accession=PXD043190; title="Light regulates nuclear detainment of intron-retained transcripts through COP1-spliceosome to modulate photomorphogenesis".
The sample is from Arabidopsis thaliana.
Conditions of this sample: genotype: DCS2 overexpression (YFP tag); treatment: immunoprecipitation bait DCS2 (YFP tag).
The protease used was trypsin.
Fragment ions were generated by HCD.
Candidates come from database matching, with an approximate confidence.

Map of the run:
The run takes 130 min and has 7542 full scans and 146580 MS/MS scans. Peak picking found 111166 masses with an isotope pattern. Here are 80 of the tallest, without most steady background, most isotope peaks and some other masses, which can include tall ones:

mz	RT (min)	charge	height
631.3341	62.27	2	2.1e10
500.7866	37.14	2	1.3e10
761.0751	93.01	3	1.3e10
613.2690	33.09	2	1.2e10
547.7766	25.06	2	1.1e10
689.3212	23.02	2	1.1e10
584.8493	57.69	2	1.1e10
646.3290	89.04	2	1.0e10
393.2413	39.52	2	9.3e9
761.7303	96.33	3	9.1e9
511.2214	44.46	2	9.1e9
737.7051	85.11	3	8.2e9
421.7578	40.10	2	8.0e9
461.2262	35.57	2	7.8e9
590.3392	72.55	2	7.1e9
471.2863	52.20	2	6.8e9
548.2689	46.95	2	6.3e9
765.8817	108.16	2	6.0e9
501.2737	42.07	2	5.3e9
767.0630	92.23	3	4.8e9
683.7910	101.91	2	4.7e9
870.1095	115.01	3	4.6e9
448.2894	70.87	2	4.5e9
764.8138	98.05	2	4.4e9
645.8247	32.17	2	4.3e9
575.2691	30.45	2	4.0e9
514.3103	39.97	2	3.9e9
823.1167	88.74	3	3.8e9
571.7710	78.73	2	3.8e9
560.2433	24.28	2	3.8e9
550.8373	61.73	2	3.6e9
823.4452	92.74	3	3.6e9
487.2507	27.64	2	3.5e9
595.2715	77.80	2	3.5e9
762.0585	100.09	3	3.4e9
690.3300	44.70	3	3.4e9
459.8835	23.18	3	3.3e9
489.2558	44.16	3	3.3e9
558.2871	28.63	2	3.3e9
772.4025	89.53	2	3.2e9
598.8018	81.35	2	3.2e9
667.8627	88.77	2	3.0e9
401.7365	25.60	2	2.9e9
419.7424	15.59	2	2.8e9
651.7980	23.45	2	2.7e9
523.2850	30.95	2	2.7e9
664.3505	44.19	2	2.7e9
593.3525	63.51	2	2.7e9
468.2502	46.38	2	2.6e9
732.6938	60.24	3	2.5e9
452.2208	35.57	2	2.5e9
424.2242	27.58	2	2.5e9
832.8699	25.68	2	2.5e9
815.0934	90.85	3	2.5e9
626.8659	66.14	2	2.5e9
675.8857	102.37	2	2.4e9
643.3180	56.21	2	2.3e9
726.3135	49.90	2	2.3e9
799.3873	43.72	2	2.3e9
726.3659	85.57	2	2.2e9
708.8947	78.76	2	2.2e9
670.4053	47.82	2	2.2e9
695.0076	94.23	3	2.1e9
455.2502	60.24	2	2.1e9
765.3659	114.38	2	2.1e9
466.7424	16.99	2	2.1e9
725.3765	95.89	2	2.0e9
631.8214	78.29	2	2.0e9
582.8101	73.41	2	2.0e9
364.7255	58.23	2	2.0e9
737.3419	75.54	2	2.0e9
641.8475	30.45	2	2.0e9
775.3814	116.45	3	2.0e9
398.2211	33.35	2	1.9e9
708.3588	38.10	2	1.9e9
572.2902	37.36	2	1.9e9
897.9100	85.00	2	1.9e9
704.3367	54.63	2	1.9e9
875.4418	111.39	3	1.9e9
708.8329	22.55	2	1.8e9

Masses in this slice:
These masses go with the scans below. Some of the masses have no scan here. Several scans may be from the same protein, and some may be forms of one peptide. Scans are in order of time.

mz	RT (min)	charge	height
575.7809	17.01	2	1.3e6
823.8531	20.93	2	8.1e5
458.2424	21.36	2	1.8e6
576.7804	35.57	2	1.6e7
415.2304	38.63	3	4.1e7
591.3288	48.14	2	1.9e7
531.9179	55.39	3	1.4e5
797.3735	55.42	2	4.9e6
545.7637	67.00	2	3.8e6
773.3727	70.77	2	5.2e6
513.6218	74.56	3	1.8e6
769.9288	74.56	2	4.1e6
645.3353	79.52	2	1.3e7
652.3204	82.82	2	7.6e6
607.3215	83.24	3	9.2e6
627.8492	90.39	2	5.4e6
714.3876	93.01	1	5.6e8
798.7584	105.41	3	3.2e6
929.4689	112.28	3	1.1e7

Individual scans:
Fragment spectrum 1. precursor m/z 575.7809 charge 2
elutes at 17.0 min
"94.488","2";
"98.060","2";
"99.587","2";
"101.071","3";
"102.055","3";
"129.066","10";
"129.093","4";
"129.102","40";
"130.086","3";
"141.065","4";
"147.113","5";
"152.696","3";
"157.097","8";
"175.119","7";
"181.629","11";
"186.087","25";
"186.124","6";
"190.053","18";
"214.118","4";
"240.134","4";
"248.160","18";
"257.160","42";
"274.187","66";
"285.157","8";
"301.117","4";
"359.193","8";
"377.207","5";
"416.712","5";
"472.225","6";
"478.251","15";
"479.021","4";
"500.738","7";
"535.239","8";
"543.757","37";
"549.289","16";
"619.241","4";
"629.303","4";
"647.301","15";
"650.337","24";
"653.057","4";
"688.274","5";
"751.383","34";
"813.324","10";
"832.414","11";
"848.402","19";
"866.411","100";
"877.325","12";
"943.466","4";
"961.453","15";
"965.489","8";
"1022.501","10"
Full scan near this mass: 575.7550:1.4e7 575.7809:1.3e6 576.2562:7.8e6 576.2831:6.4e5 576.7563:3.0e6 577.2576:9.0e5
Matched peaks:
147.113  y1
248.160  y2
377.207  y3
478.251  y4
549.289  y5
650.337  y6
751.383  y7
866.411  y8
965.489  y9
1022.501  y10
129.066  b2
186.087  b3
285.157  b4
129.102  y1-H2O
130.086  y1-NH3
359.193  y3-H2O
848.402  y8-H2O
101.071  a2
257.160  a4
157.097  int. GV
214.118  int. GGV
102.055  imm(E)
Plausible peptides: {"AGGVDTTATETK": "99%"}

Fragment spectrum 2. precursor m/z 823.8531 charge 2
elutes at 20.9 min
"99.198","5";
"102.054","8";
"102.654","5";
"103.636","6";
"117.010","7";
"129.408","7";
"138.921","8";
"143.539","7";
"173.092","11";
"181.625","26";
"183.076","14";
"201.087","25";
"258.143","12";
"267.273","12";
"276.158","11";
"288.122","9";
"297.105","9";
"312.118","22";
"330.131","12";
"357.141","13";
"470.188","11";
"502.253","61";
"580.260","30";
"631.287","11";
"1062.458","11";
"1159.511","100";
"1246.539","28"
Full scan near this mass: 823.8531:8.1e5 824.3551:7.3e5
Matched peaks:
276.158  y2
502.253  y4
631.287  y5
1062.458  y10
1159.511  y11
580.260  y11^2
1246.539  y12
201.087  b2
330.131  b3
258.143  y2-H2O
183.076  b2-H2O
312.118  b3-H2O
470.188  b5-H2O
102.054  a1
173.092  a2
357.141  int. PSGD
Plausible peptides: {"EAEASPSGDTAEPEEK": "99%"}

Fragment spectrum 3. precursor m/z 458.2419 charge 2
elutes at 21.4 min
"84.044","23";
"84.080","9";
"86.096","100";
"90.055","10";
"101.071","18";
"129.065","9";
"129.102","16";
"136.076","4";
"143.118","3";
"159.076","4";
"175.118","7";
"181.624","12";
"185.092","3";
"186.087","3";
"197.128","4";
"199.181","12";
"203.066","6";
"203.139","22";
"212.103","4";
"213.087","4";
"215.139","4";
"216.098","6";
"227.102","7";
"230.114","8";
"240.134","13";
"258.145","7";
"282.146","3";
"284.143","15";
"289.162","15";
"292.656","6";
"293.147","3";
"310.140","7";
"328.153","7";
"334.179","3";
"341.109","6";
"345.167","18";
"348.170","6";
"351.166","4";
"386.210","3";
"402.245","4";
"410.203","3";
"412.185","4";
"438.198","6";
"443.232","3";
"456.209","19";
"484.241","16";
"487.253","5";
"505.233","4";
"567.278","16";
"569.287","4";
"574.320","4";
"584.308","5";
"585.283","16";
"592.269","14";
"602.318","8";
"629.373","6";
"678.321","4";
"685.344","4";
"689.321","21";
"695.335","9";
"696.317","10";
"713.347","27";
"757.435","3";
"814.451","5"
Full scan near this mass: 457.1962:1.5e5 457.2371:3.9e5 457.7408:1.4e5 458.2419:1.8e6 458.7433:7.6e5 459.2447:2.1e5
Matched peaks:
90.055  y1
203.139  y2
258.145  b2
484.241  b4
585.283  b5
293.147  b5^2
713.347  b6
240.134  b2-H2O
567.278  b5-H2O
284.143  b5-H2O^2
695.335  b6-H2O
696.317  b6-NH3
348.170  b6-H2O^2
212.103  int. TQ-H2O
227.102  int. EP
230.114  int. TQ
456.209  int. PETQ
84.044  imm(E-H2O)
84.080  imm(K-NH3)
86.096  imm(L/I)
101.071  imm(Q)
Plausible peptides: {"KEPETQLA": "98%"}

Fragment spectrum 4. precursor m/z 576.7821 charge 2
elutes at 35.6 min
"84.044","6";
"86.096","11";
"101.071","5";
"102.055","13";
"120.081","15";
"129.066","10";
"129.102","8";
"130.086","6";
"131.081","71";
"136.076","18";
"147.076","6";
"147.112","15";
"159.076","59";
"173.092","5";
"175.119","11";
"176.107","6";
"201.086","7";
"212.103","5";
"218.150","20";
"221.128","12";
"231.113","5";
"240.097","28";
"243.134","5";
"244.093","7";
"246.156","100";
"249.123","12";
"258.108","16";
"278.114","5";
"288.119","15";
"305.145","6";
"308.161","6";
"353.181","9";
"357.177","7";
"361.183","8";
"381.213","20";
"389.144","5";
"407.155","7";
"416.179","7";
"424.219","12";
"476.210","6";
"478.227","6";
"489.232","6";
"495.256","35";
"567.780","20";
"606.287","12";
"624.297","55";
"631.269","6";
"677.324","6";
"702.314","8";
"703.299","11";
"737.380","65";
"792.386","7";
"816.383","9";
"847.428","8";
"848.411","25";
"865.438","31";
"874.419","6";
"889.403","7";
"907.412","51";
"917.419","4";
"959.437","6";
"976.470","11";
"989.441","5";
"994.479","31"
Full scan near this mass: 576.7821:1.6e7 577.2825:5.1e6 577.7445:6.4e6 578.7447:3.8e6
Matched peaks:
147.112  y1
218.150  y2
381.213  y3
495.256  y4
624.297  y5
737.380  y6
865.438  y7
994.479  y8
159.076  b2
288.119  b3
416.179  b4
129.102  y1-H2O
130.086  y1-NH3
478.227  y4-NH3
606.287  y5-H2O
847.428  y7-H2O
848.411  y7-NH3
424.219  y7-H2O^2
976.470  y8-H2O
489.232  y8-NH3^2
131.081  a2
567.780  precursor-H2O^2
173.092  int. AE-CO
201.086  int. AE
240.097  int. EQ-H2O
243.134  int. LE
244.093  int. EN
258.108  int. EQ
278.114  int. NY
357.177  int. LEN
389.144  int. ENY-H2O
407.155  int. ENY
84.044  imm(E-H2O)
86.096  imm(L/I)
101.071  imm(Q)
102.055  imm(E)
136.076  imm(Y)
Plausible peptides: {"SAEQLENYAK": "90%"}

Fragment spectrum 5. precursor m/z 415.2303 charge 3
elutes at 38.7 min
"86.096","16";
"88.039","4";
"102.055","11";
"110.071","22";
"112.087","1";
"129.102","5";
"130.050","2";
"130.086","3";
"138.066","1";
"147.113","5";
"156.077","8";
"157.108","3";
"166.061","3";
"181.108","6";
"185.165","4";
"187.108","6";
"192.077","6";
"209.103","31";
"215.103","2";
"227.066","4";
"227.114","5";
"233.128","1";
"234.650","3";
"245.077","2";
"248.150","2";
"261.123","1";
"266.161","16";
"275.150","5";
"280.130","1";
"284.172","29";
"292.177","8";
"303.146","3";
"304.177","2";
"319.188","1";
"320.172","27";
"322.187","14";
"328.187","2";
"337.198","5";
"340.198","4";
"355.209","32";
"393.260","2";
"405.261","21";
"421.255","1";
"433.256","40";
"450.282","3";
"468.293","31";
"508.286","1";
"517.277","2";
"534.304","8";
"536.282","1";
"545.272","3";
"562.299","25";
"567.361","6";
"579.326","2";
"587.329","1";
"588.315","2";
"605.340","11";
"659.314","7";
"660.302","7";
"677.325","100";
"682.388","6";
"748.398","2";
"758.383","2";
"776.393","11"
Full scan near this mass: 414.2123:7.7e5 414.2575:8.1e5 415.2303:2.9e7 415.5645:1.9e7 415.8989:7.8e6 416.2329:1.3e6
Matched peaks:
147.113  y1
284.172  y2
355.209  y3
468.293  y4
234.650  y4^2
567.361  y5
682.388  y6
320.172  b2
433.256  b3
562.299  b4
677.325  b5
776.393  b6
129.102  y1-H2O
130.086  y1-NH3
266.161  y2-H2O
337.198  y3-H2O
450.282  y4-H2O
303.146  b2-NH3
545.272  b4-NH3
659.314  b5-H2O
660.302  b5-NH3
758.383  b6-H2O
292.177  a2
405.261  a3
534.304  a4
748.398  a6
181.108  int. AH-CO
187.108  int. DV-CO
209.103  int. AH
215.103  int. DV
227.066  int. ED-H2O
245.077  int. ED
322.187  int. IAH
328.187  int. DVI
421.255  int. VIAH
86.096  imm(L/I)
88.039  imm(D)
102.055  imm(E)
110.071  imm(H)
112.087  imm(R-NH3)
Plausible peptides: {"RYLEDVIAHK": "99%"}

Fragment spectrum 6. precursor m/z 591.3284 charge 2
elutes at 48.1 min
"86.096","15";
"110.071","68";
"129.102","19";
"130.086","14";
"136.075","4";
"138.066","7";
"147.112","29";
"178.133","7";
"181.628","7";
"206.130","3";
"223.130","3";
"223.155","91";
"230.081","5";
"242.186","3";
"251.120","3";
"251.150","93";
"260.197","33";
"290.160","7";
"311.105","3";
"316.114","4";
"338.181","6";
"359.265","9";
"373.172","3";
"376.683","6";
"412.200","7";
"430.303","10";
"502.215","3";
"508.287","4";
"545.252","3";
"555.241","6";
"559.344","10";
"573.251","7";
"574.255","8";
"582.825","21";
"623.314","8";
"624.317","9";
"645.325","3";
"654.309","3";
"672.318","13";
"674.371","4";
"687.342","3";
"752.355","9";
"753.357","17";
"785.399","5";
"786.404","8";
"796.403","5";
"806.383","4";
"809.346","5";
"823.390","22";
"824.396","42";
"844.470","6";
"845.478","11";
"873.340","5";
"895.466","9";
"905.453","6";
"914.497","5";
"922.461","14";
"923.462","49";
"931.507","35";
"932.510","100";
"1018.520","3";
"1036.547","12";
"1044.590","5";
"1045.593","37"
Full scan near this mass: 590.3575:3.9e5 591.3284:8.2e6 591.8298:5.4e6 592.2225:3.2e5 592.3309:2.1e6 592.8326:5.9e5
Matched peaks:
147.112  y1
260.197  y2
359.265  y3
430.303  y4
559.344  y5
674.371  y6
844.470  y8
931.507  y9
1044.590  y10
251.150  b2
338.181  b3
508.287  b5
623.314  b6
752.355  b7
376.683  b7^2
823.390  b8
412.200  b8^2
922.461  b9
129.102  y1-H2O
130.086  y1-NH3
242.186  y2-H2O
223.155  a2
316.114  int. DEA
373.172  int. SGLD
86.096  imm(L/I)
110.071  imm(H)
Plausible peptides: {"HLSGLDEAVIK": "99%"}

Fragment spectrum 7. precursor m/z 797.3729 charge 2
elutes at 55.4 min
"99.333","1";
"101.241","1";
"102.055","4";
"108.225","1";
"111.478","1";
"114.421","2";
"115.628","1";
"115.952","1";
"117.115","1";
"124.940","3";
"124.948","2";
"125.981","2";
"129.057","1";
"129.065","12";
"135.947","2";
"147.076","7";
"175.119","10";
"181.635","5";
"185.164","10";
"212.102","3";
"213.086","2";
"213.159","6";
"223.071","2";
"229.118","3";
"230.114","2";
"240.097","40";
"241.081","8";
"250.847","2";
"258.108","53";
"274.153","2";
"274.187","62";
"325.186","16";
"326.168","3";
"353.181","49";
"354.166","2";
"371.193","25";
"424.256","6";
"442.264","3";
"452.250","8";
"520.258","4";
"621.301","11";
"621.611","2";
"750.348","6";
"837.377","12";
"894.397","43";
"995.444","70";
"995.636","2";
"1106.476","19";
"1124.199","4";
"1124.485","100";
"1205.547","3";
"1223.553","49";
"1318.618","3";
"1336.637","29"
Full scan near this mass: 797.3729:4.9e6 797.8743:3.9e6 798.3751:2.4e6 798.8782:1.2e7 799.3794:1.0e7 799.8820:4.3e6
Matched peaks:
175.119  y1
274.187  y2
520.258  y4
621.301  y5
750.348  y6
837.377  y7
894.397  y8
995.444  y9
1124.485  y10
1223.553  y11
1336.637  y12
258.108  b2
371.193  b3
1106.476  y10-H2O
1318.618  y12-H2O
240.097  b2-H2O
241.081  b2-NH3
353.181  b3-H2O
354.166  b3-NH3
452.250  b4-H2O
102.055  a1
230.114  a2
185.164  int. LV-CO
213.159  int. LV
229.118  int. VE
Plausible peptides: {"EQLVETGSETMDVR": "99%"}

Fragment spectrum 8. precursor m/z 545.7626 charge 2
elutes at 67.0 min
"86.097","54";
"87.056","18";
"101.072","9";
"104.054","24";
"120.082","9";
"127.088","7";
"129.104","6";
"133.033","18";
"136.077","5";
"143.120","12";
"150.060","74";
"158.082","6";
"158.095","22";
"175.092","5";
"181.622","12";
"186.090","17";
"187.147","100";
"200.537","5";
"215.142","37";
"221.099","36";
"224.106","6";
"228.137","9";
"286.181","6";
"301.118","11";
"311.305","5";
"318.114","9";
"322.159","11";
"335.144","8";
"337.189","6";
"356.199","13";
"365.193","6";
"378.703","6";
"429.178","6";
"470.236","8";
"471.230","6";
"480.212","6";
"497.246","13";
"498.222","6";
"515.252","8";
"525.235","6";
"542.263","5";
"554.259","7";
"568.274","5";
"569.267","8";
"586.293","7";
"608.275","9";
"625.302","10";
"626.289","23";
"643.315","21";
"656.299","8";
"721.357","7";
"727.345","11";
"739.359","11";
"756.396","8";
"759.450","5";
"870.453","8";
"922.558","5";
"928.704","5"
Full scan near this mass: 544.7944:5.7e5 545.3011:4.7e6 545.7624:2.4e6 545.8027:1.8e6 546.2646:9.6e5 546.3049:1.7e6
Matched peaks:
150.060  y1
221.099  y2
335.144  y3
215.142  b2
286.181  b3
515.252  b5
586.293  b6
643.315  b7
756.396  b8
870.453  b9
318.114  y3-NH3
497.246  b5-H2O
498.222  b5-NH3
568.274  b6-H2O
569.267  b6-NH3
625.302  b7-H2O
626.289  b7-NH3
187.147  a2
158.095  int. NA-CO
186.090  int. NA
228.137  int. LN
301.118  int. ADN
356.199  int. NAGL
86.097  imm(L/I)
87.056  imm(N)
104.054  imm(M)
Plausible peptides: {"TLADNAGLNAM": "99%"}

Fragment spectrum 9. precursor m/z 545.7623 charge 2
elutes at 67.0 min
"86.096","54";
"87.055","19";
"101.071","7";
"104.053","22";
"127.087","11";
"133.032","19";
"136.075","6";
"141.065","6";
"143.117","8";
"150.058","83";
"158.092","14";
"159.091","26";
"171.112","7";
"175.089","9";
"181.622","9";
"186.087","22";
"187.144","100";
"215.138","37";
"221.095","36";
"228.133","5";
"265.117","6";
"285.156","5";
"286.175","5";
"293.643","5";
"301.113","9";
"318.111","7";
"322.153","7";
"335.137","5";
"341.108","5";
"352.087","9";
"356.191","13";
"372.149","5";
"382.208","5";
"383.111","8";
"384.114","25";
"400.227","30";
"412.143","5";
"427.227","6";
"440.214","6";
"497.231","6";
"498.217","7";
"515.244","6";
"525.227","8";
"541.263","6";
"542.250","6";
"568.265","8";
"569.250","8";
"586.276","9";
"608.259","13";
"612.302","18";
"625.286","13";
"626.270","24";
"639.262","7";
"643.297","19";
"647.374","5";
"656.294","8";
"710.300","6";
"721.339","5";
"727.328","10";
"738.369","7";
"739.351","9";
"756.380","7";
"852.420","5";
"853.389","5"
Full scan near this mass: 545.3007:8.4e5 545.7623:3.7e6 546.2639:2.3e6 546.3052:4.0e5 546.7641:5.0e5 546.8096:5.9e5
Same precursor as scan 8 and at about the same time. Recurring here: scan 8's b2, b3, b5, b8, y1, y2 and y3.
Matched peaks:
150.058  y1
221.095  y2
335.137  y3
215.138  b2
286.175  b3
515.244  b5
586.276  b6
643.297  b7
756.380  b8
318.111  y3-NH3
497.231  b5-H2O
498.217  b5-NH3
568.265  b6-H2O
569.250  b6-NH3
625.286  b7-H2O
626.270  b7-NH3
738.369  b8-H2O
739.351  b8-NH3
852.420  b9-H2O
187.144  a2
143.117  int. GL-CO
158.092  int. NA-CO
171.112  int. GL
186.087  int. NA
228.133  int. LN
285.156  int. GLN
301.113  int. ADN
356.191  int. NAGL
372.149  int. ADNA
86.096  imm(L/I)
87.055  imm(N)
104.053  imm(M)
Plausible peptides: {"TLADNAGLNAM": "99%"}

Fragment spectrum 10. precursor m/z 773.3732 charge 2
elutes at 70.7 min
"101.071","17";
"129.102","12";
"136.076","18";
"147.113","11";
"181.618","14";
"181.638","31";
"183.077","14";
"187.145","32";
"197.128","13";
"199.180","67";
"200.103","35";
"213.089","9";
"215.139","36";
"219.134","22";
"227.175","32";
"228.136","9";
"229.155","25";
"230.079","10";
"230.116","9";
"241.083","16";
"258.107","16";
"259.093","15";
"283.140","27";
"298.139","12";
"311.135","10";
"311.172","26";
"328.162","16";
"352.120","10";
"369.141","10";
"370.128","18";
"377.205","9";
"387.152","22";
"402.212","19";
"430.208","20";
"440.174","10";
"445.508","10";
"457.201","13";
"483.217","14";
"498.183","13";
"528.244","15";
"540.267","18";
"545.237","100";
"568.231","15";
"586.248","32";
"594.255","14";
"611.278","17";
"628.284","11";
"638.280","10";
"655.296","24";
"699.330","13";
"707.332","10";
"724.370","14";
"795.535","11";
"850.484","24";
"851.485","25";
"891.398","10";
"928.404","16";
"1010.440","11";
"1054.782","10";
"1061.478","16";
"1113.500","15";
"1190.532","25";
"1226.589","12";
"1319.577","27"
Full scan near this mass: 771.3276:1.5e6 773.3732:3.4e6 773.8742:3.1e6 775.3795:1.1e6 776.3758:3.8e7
Matched peaks:
219.134  y2
200.103  b2
328.162  b3
457.201  b4
586.248  b5
699.330  b6
928.404  b9
1113.500  b11
183.077  b2-NH3
311.135  b3-NH3
440.174  b4-NH3
568.231  b5-H2O
101.071  imm(Q)
Plausible peptides: {"AQQEEIGDGANLTIS": "99%"}

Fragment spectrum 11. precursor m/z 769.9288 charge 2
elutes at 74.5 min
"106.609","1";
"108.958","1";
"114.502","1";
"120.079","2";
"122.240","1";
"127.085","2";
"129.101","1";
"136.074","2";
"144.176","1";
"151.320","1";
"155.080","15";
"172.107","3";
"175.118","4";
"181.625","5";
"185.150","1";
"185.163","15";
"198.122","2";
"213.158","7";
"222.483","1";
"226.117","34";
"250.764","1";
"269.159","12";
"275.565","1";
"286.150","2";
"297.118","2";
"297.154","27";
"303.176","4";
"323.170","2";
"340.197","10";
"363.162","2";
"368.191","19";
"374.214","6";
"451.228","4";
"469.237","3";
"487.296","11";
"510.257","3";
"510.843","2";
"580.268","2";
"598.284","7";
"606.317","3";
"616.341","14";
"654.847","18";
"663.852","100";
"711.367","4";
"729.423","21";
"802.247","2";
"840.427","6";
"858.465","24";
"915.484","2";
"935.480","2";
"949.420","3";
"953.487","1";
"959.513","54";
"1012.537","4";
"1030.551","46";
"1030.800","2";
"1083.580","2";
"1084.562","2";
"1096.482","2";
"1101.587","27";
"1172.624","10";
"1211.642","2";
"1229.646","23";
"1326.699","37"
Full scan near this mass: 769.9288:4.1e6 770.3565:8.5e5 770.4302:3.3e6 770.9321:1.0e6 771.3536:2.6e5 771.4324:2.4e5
Matched peaks:
175.118  y1
303.176  y2
374.214  y3
487.296  y4
616.341  y5
729.423  y6
858.465  y7
959.513  y8
1030.551  y9
1101.587  y10
1172.624  y11
1229.646  y12
1326.699  y13
663.852  y13^2
213.158  b2
286.150  y2-NH3
1012.537  y9-H2O
1083.580  y10-H2O
1084.562  y10-NH3
1211.642  y12-H2O
606.317  y12-H2O^2
654.847  y13-H2O^2
185.163  a2
127.085  int. PG-CO
155.080  int. PG
226.117  int. PGA
297.154  int. PGAA
368.191  int. PGAAA
469.237  int. PGAAAT
Plausible peptides: {"IVPGAAATEIELAQR": "99%"}

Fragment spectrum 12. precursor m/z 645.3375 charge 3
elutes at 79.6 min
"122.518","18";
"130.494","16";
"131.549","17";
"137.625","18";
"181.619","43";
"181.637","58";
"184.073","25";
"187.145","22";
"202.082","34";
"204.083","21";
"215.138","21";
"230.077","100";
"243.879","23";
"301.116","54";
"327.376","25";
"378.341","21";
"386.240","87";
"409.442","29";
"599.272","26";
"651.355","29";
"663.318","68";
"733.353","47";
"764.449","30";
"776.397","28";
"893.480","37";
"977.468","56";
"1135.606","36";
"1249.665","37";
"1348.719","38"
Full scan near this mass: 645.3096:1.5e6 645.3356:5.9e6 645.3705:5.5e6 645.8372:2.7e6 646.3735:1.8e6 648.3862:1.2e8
Matched peaks:
386.240  y4
651.355  y6
764.449  y7
893.480  y8
1135.606  y10
1249.665  y11
1348.719  y12
230.077  b2
301.116  b3
202.082  a2
187.145  int. TI-CO
215.138  int. TI
Plausible peptides: {"NDAATIVNELEIQHPAAK": "99%"}

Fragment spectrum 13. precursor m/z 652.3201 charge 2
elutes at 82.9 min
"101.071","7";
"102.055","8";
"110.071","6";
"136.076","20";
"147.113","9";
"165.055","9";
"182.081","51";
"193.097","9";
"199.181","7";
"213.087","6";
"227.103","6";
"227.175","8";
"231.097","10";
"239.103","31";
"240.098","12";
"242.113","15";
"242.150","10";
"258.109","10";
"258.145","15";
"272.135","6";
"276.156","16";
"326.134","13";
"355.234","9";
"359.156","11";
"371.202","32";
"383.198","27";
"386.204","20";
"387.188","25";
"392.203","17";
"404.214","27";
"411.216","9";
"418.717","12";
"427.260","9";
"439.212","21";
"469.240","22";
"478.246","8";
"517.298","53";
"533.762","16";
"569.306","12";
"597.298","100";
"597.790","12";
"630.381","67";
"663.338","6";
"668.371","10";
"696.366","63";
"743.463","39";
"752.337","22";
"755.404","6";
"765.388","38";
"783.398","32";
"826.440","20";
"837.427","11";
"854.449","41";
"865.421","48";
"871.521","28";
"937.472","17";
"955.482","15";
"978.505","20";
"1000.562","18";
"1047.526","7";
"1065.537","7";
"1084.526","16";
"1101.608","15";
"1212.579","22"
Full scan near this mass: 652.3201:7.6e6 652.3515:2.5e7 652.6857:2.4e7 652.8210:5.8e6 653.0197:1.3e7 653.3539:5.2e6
Matched peaks:
182.081  y1
239.103  y2
326.134  y3
439.212  b4
752.337  b7
865.421  b8
978.505  b9
1065.537  b10
663.338  y6-H2O
1047.526  b10-H2O
411.216  a4
837.427  a8
102.055  imm(E)
110.071  imm(H)
136.076  imm(Y)
Plausible peptides: {"MGLHPSEIISGY": "99%"}

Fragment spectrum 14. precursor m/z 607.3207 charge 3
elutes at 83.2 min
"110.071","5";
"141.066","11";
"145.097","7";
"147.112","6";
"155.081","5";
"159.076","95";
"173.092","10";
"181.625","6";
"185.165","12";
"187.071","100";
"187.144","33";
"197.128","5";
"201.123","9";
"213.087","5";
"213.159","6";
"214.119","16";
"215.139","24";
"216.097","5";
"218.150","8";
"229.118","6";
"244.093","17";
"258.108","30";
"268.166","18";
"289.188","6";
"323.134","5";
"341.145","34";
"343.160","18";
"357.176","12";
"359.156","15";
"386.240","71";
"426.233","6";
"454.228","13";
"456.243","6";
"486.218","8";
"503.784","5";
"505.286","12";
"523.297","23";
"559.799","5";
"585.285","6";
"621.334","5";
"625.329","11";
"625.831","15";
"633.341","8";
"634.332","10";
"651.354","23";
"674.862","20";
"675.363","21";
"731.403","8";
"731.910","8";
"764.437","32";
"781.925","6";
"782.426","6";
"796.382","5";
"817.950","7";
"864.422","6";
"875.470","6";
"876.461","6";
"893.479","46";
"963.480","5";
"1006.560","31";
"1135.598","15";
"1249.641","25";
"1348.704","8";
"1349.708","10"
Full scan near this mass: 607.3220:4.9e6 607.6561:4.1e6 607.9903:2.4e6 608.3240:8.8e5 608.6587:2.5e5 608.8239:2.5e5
Relative to scan 12, the neutral mass is about 114.05 Da lighter. Recurring here: scan 12's y4, y6, y7, y8, y10, y11 and y12. Shifted by that mass: scan 12's b3 to 187.071 (b2 here).
Matched peaks:
147.112  y1
218.150  y2
289.188  y3
145.097  y3^2
386.240  y4
523.297  y5
651.354  y6
764.437  y7
893.479  y8
1006.560  y9
503.784  y9^2
1135.598  y10
1249.641  y11
625.329  y11^2
1348.704  y12
674.862  y12^2
731.403  y13^2
781.925  y14^2
187.071  b2
258.108  b3
359.156  b4
201.123  y2-NH3
634.332  y6-NH3
875.470  y8-H2O
876.461  y8-NH3
559.799  y10-NH3^2
341.145  b4-H2O
454.228  b5-H2O
796.382  b8-H2O
159.076  a2
155.081  int. AT-H2O
173.092  int. AT
185.165  int. IV-CO
187.144  int. TI-CO
197.128  int. TI-H2O
213.159  int. IV
214.119  int. VN
215.139  int. TI
216.097  int. NE-CO
244.093  int. NE
343.160  int. VNE
357.176  int. NEL
456.243  int. IVNE
486.218  int. NELE
110.071  imm(H)
625.831  y11^2 isotope
675.363  y12^2 isotope
731.910  y13^2 isotope
782.426  y14^2 isotope
1349.708  y12 isotope
Plausible peptides: {"DAATIVNELEIQHPAAK": "99%"}

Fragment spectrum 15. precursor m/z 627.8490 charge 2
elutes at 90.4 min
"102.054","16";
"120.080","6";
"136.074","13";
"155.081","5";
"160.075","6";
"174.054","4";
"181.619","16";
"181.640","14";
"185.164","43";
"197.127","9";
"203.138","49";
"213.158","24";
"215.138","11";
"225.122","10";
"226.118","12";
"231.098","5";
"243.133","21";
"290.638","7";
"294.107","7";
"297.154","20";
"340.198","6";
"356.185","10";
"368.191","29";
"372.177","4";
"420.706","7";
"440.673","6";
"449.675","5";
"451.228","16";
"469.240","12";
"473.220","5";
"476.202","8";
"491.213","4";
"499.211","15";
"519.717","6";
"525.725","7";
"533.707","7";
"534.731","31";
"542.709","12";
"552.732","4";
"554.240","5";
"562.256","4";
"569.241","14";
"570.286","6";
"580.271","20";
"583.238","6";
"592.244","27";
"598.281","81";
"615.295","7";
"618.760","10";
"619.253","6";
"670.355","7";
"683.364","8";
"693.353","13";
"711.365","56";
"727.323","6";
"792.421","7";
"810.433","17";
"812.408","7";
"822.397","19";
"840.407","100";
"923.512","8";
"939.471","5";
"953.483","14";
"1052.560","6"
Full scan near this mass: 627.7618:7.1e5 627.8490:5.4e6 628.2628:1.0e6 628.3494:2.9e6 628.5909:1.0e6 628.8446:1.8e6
Matched peaks:
203.138  y2
213.158  b2
810.433  b9
923.512  b10
1052.560  b11
792.421  b9-H2O
185.164  a2
102.054  imm(E)
Plausible peptides: {"IVPGAAATEIELA": "70%"}

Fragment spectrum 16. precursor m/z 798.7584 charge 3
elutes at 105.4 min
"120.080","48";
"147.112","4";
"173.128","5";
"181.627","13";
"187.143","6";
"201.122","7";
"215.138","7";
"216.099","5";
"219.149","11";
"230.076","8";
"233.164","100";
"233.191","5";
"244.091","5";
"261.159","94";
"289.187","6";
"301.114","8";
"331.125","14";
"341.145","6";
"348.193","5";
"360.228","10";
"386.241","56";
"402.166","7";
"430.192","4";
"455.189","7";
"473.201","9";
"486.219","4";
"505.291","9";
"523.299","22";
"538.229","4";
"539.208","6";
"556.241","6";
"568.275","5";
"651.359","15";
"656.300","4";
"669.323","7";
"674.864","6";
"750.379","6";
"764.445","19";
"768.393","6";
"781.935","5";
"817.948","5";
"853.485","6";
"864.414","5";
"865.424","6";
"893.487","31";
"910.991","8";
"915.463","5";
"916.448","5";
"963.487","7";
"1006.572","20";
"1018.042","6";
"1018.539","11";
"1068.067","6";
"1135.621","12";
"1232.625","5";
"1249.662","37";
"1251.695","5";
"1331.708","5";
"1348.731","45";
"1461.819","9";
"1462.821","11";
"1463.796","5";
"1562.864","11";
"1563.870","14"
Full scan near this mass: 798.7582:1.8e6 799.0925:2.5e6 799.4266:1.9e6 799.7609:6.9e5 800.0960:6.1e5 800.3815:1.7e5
Compared with scan 12, the neutral mass is about 460.26 Da heavier. The peaks in common include that scan's y4, y6, y7, y8, y10, y11 and y12.
Matched peaks:
147.112  y1
289.187  y3
386.241  y4
523.299  y5
651.359  y6
764.445  y7
893.487  y8
1006.572  y9
1135.621  y10
1249.662  y11
1348.731  y12
674.864  y12^2
1461.819  y13
1562.864  y14
781.935  y14^2
1018.042  y19^2
261.159  b2
360.228  b3
201.122  y2-NH3
1232.625  y11-NH3
1331.708  y12-NH3
915.463  b9-H2O
916.448  b9-NH3
233.164  a2
187.143  int. TI-CO
215.138  int. TI
216.099  int. TN
230.076  int. ND
244.091  int. NE
301.114  int. NDA
331.125  int. TND
348.193  int. FVT
402.166  int. TNDA
430.192  int. VTND
486.219  int. NELE
120.080  imm(F)
1018.539  y19^2 isotope
1462.821  y13 isotope
1563.870  y14 isotope
Plausible peptides: {"LFVTNDAATIVNELEIQHPAAK": "99%"}

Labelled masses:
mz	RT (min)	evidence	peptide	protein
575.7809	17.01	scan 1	AGGVDTTATETK	CCT8
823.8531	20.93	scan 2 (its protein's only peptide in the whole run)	EAEASPSGDTAEPEEK	PAH2 (rests on one peptide)
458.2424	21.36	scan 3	KEPETQLA	RPL17A (or a close relative)
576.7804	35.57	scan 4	SAEQLENYAK	CCT8
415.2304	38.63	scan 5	RYLEDVIAHK	RPL17A (or a close relative)
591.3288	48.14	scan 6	HLSGLDEAVIK	CCT8
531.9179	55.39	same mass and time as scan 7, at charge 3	EQLVETGSETMDVR	CCT8
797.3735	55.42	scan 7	EQLVETGSETMDVR	CCT8
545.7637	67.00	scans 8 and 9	TLADNAGLNAM	CCT8
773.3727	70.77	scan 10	AQQEEIGDGANLTIS	CCT8
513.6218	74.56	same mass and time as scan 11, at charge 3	IVPGAAATEIELAQR	CCT8
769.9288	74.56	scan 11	IVPGAAATEIELAQR	CCT8
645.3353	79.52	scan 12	NDAATIVNELEIQHPAAK	CCT8
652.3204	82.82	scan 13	MGLHPSEIISGY	CCT8
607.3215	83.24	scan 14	DAATIVNELEIQHPAAK	CCT8
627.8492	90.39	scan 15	IVPGAAATEIELA (uncertain)	CCT8, if the peptide is right
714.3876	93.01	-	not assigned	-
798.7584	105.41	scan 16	LFVTNDAATIVNELEIQHPAAK	CCT8
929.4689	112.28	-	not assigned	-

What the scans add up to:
- Scans 1, 4, 6, 7, 8, 9, 10, 11, 12, 13, 14 and 16: 11 peptides of T-complex protein 1 subunit theta (CCT8, Q94K05). These scans cover residues 21-31, 63-84, 92-106, 121-132, 144-157, 246-257, 264-273, 411-425 and 454-464 of its 549 residues. Scan 15 may belong here too.
- Scans 3 and 5: 2 peptides of Large ribosomal subunit protein uL22z (RPL17A, Q93VI3). These scans cover residues 46-55 and 160-167 of its 176 residues. Each could also come from a close relative.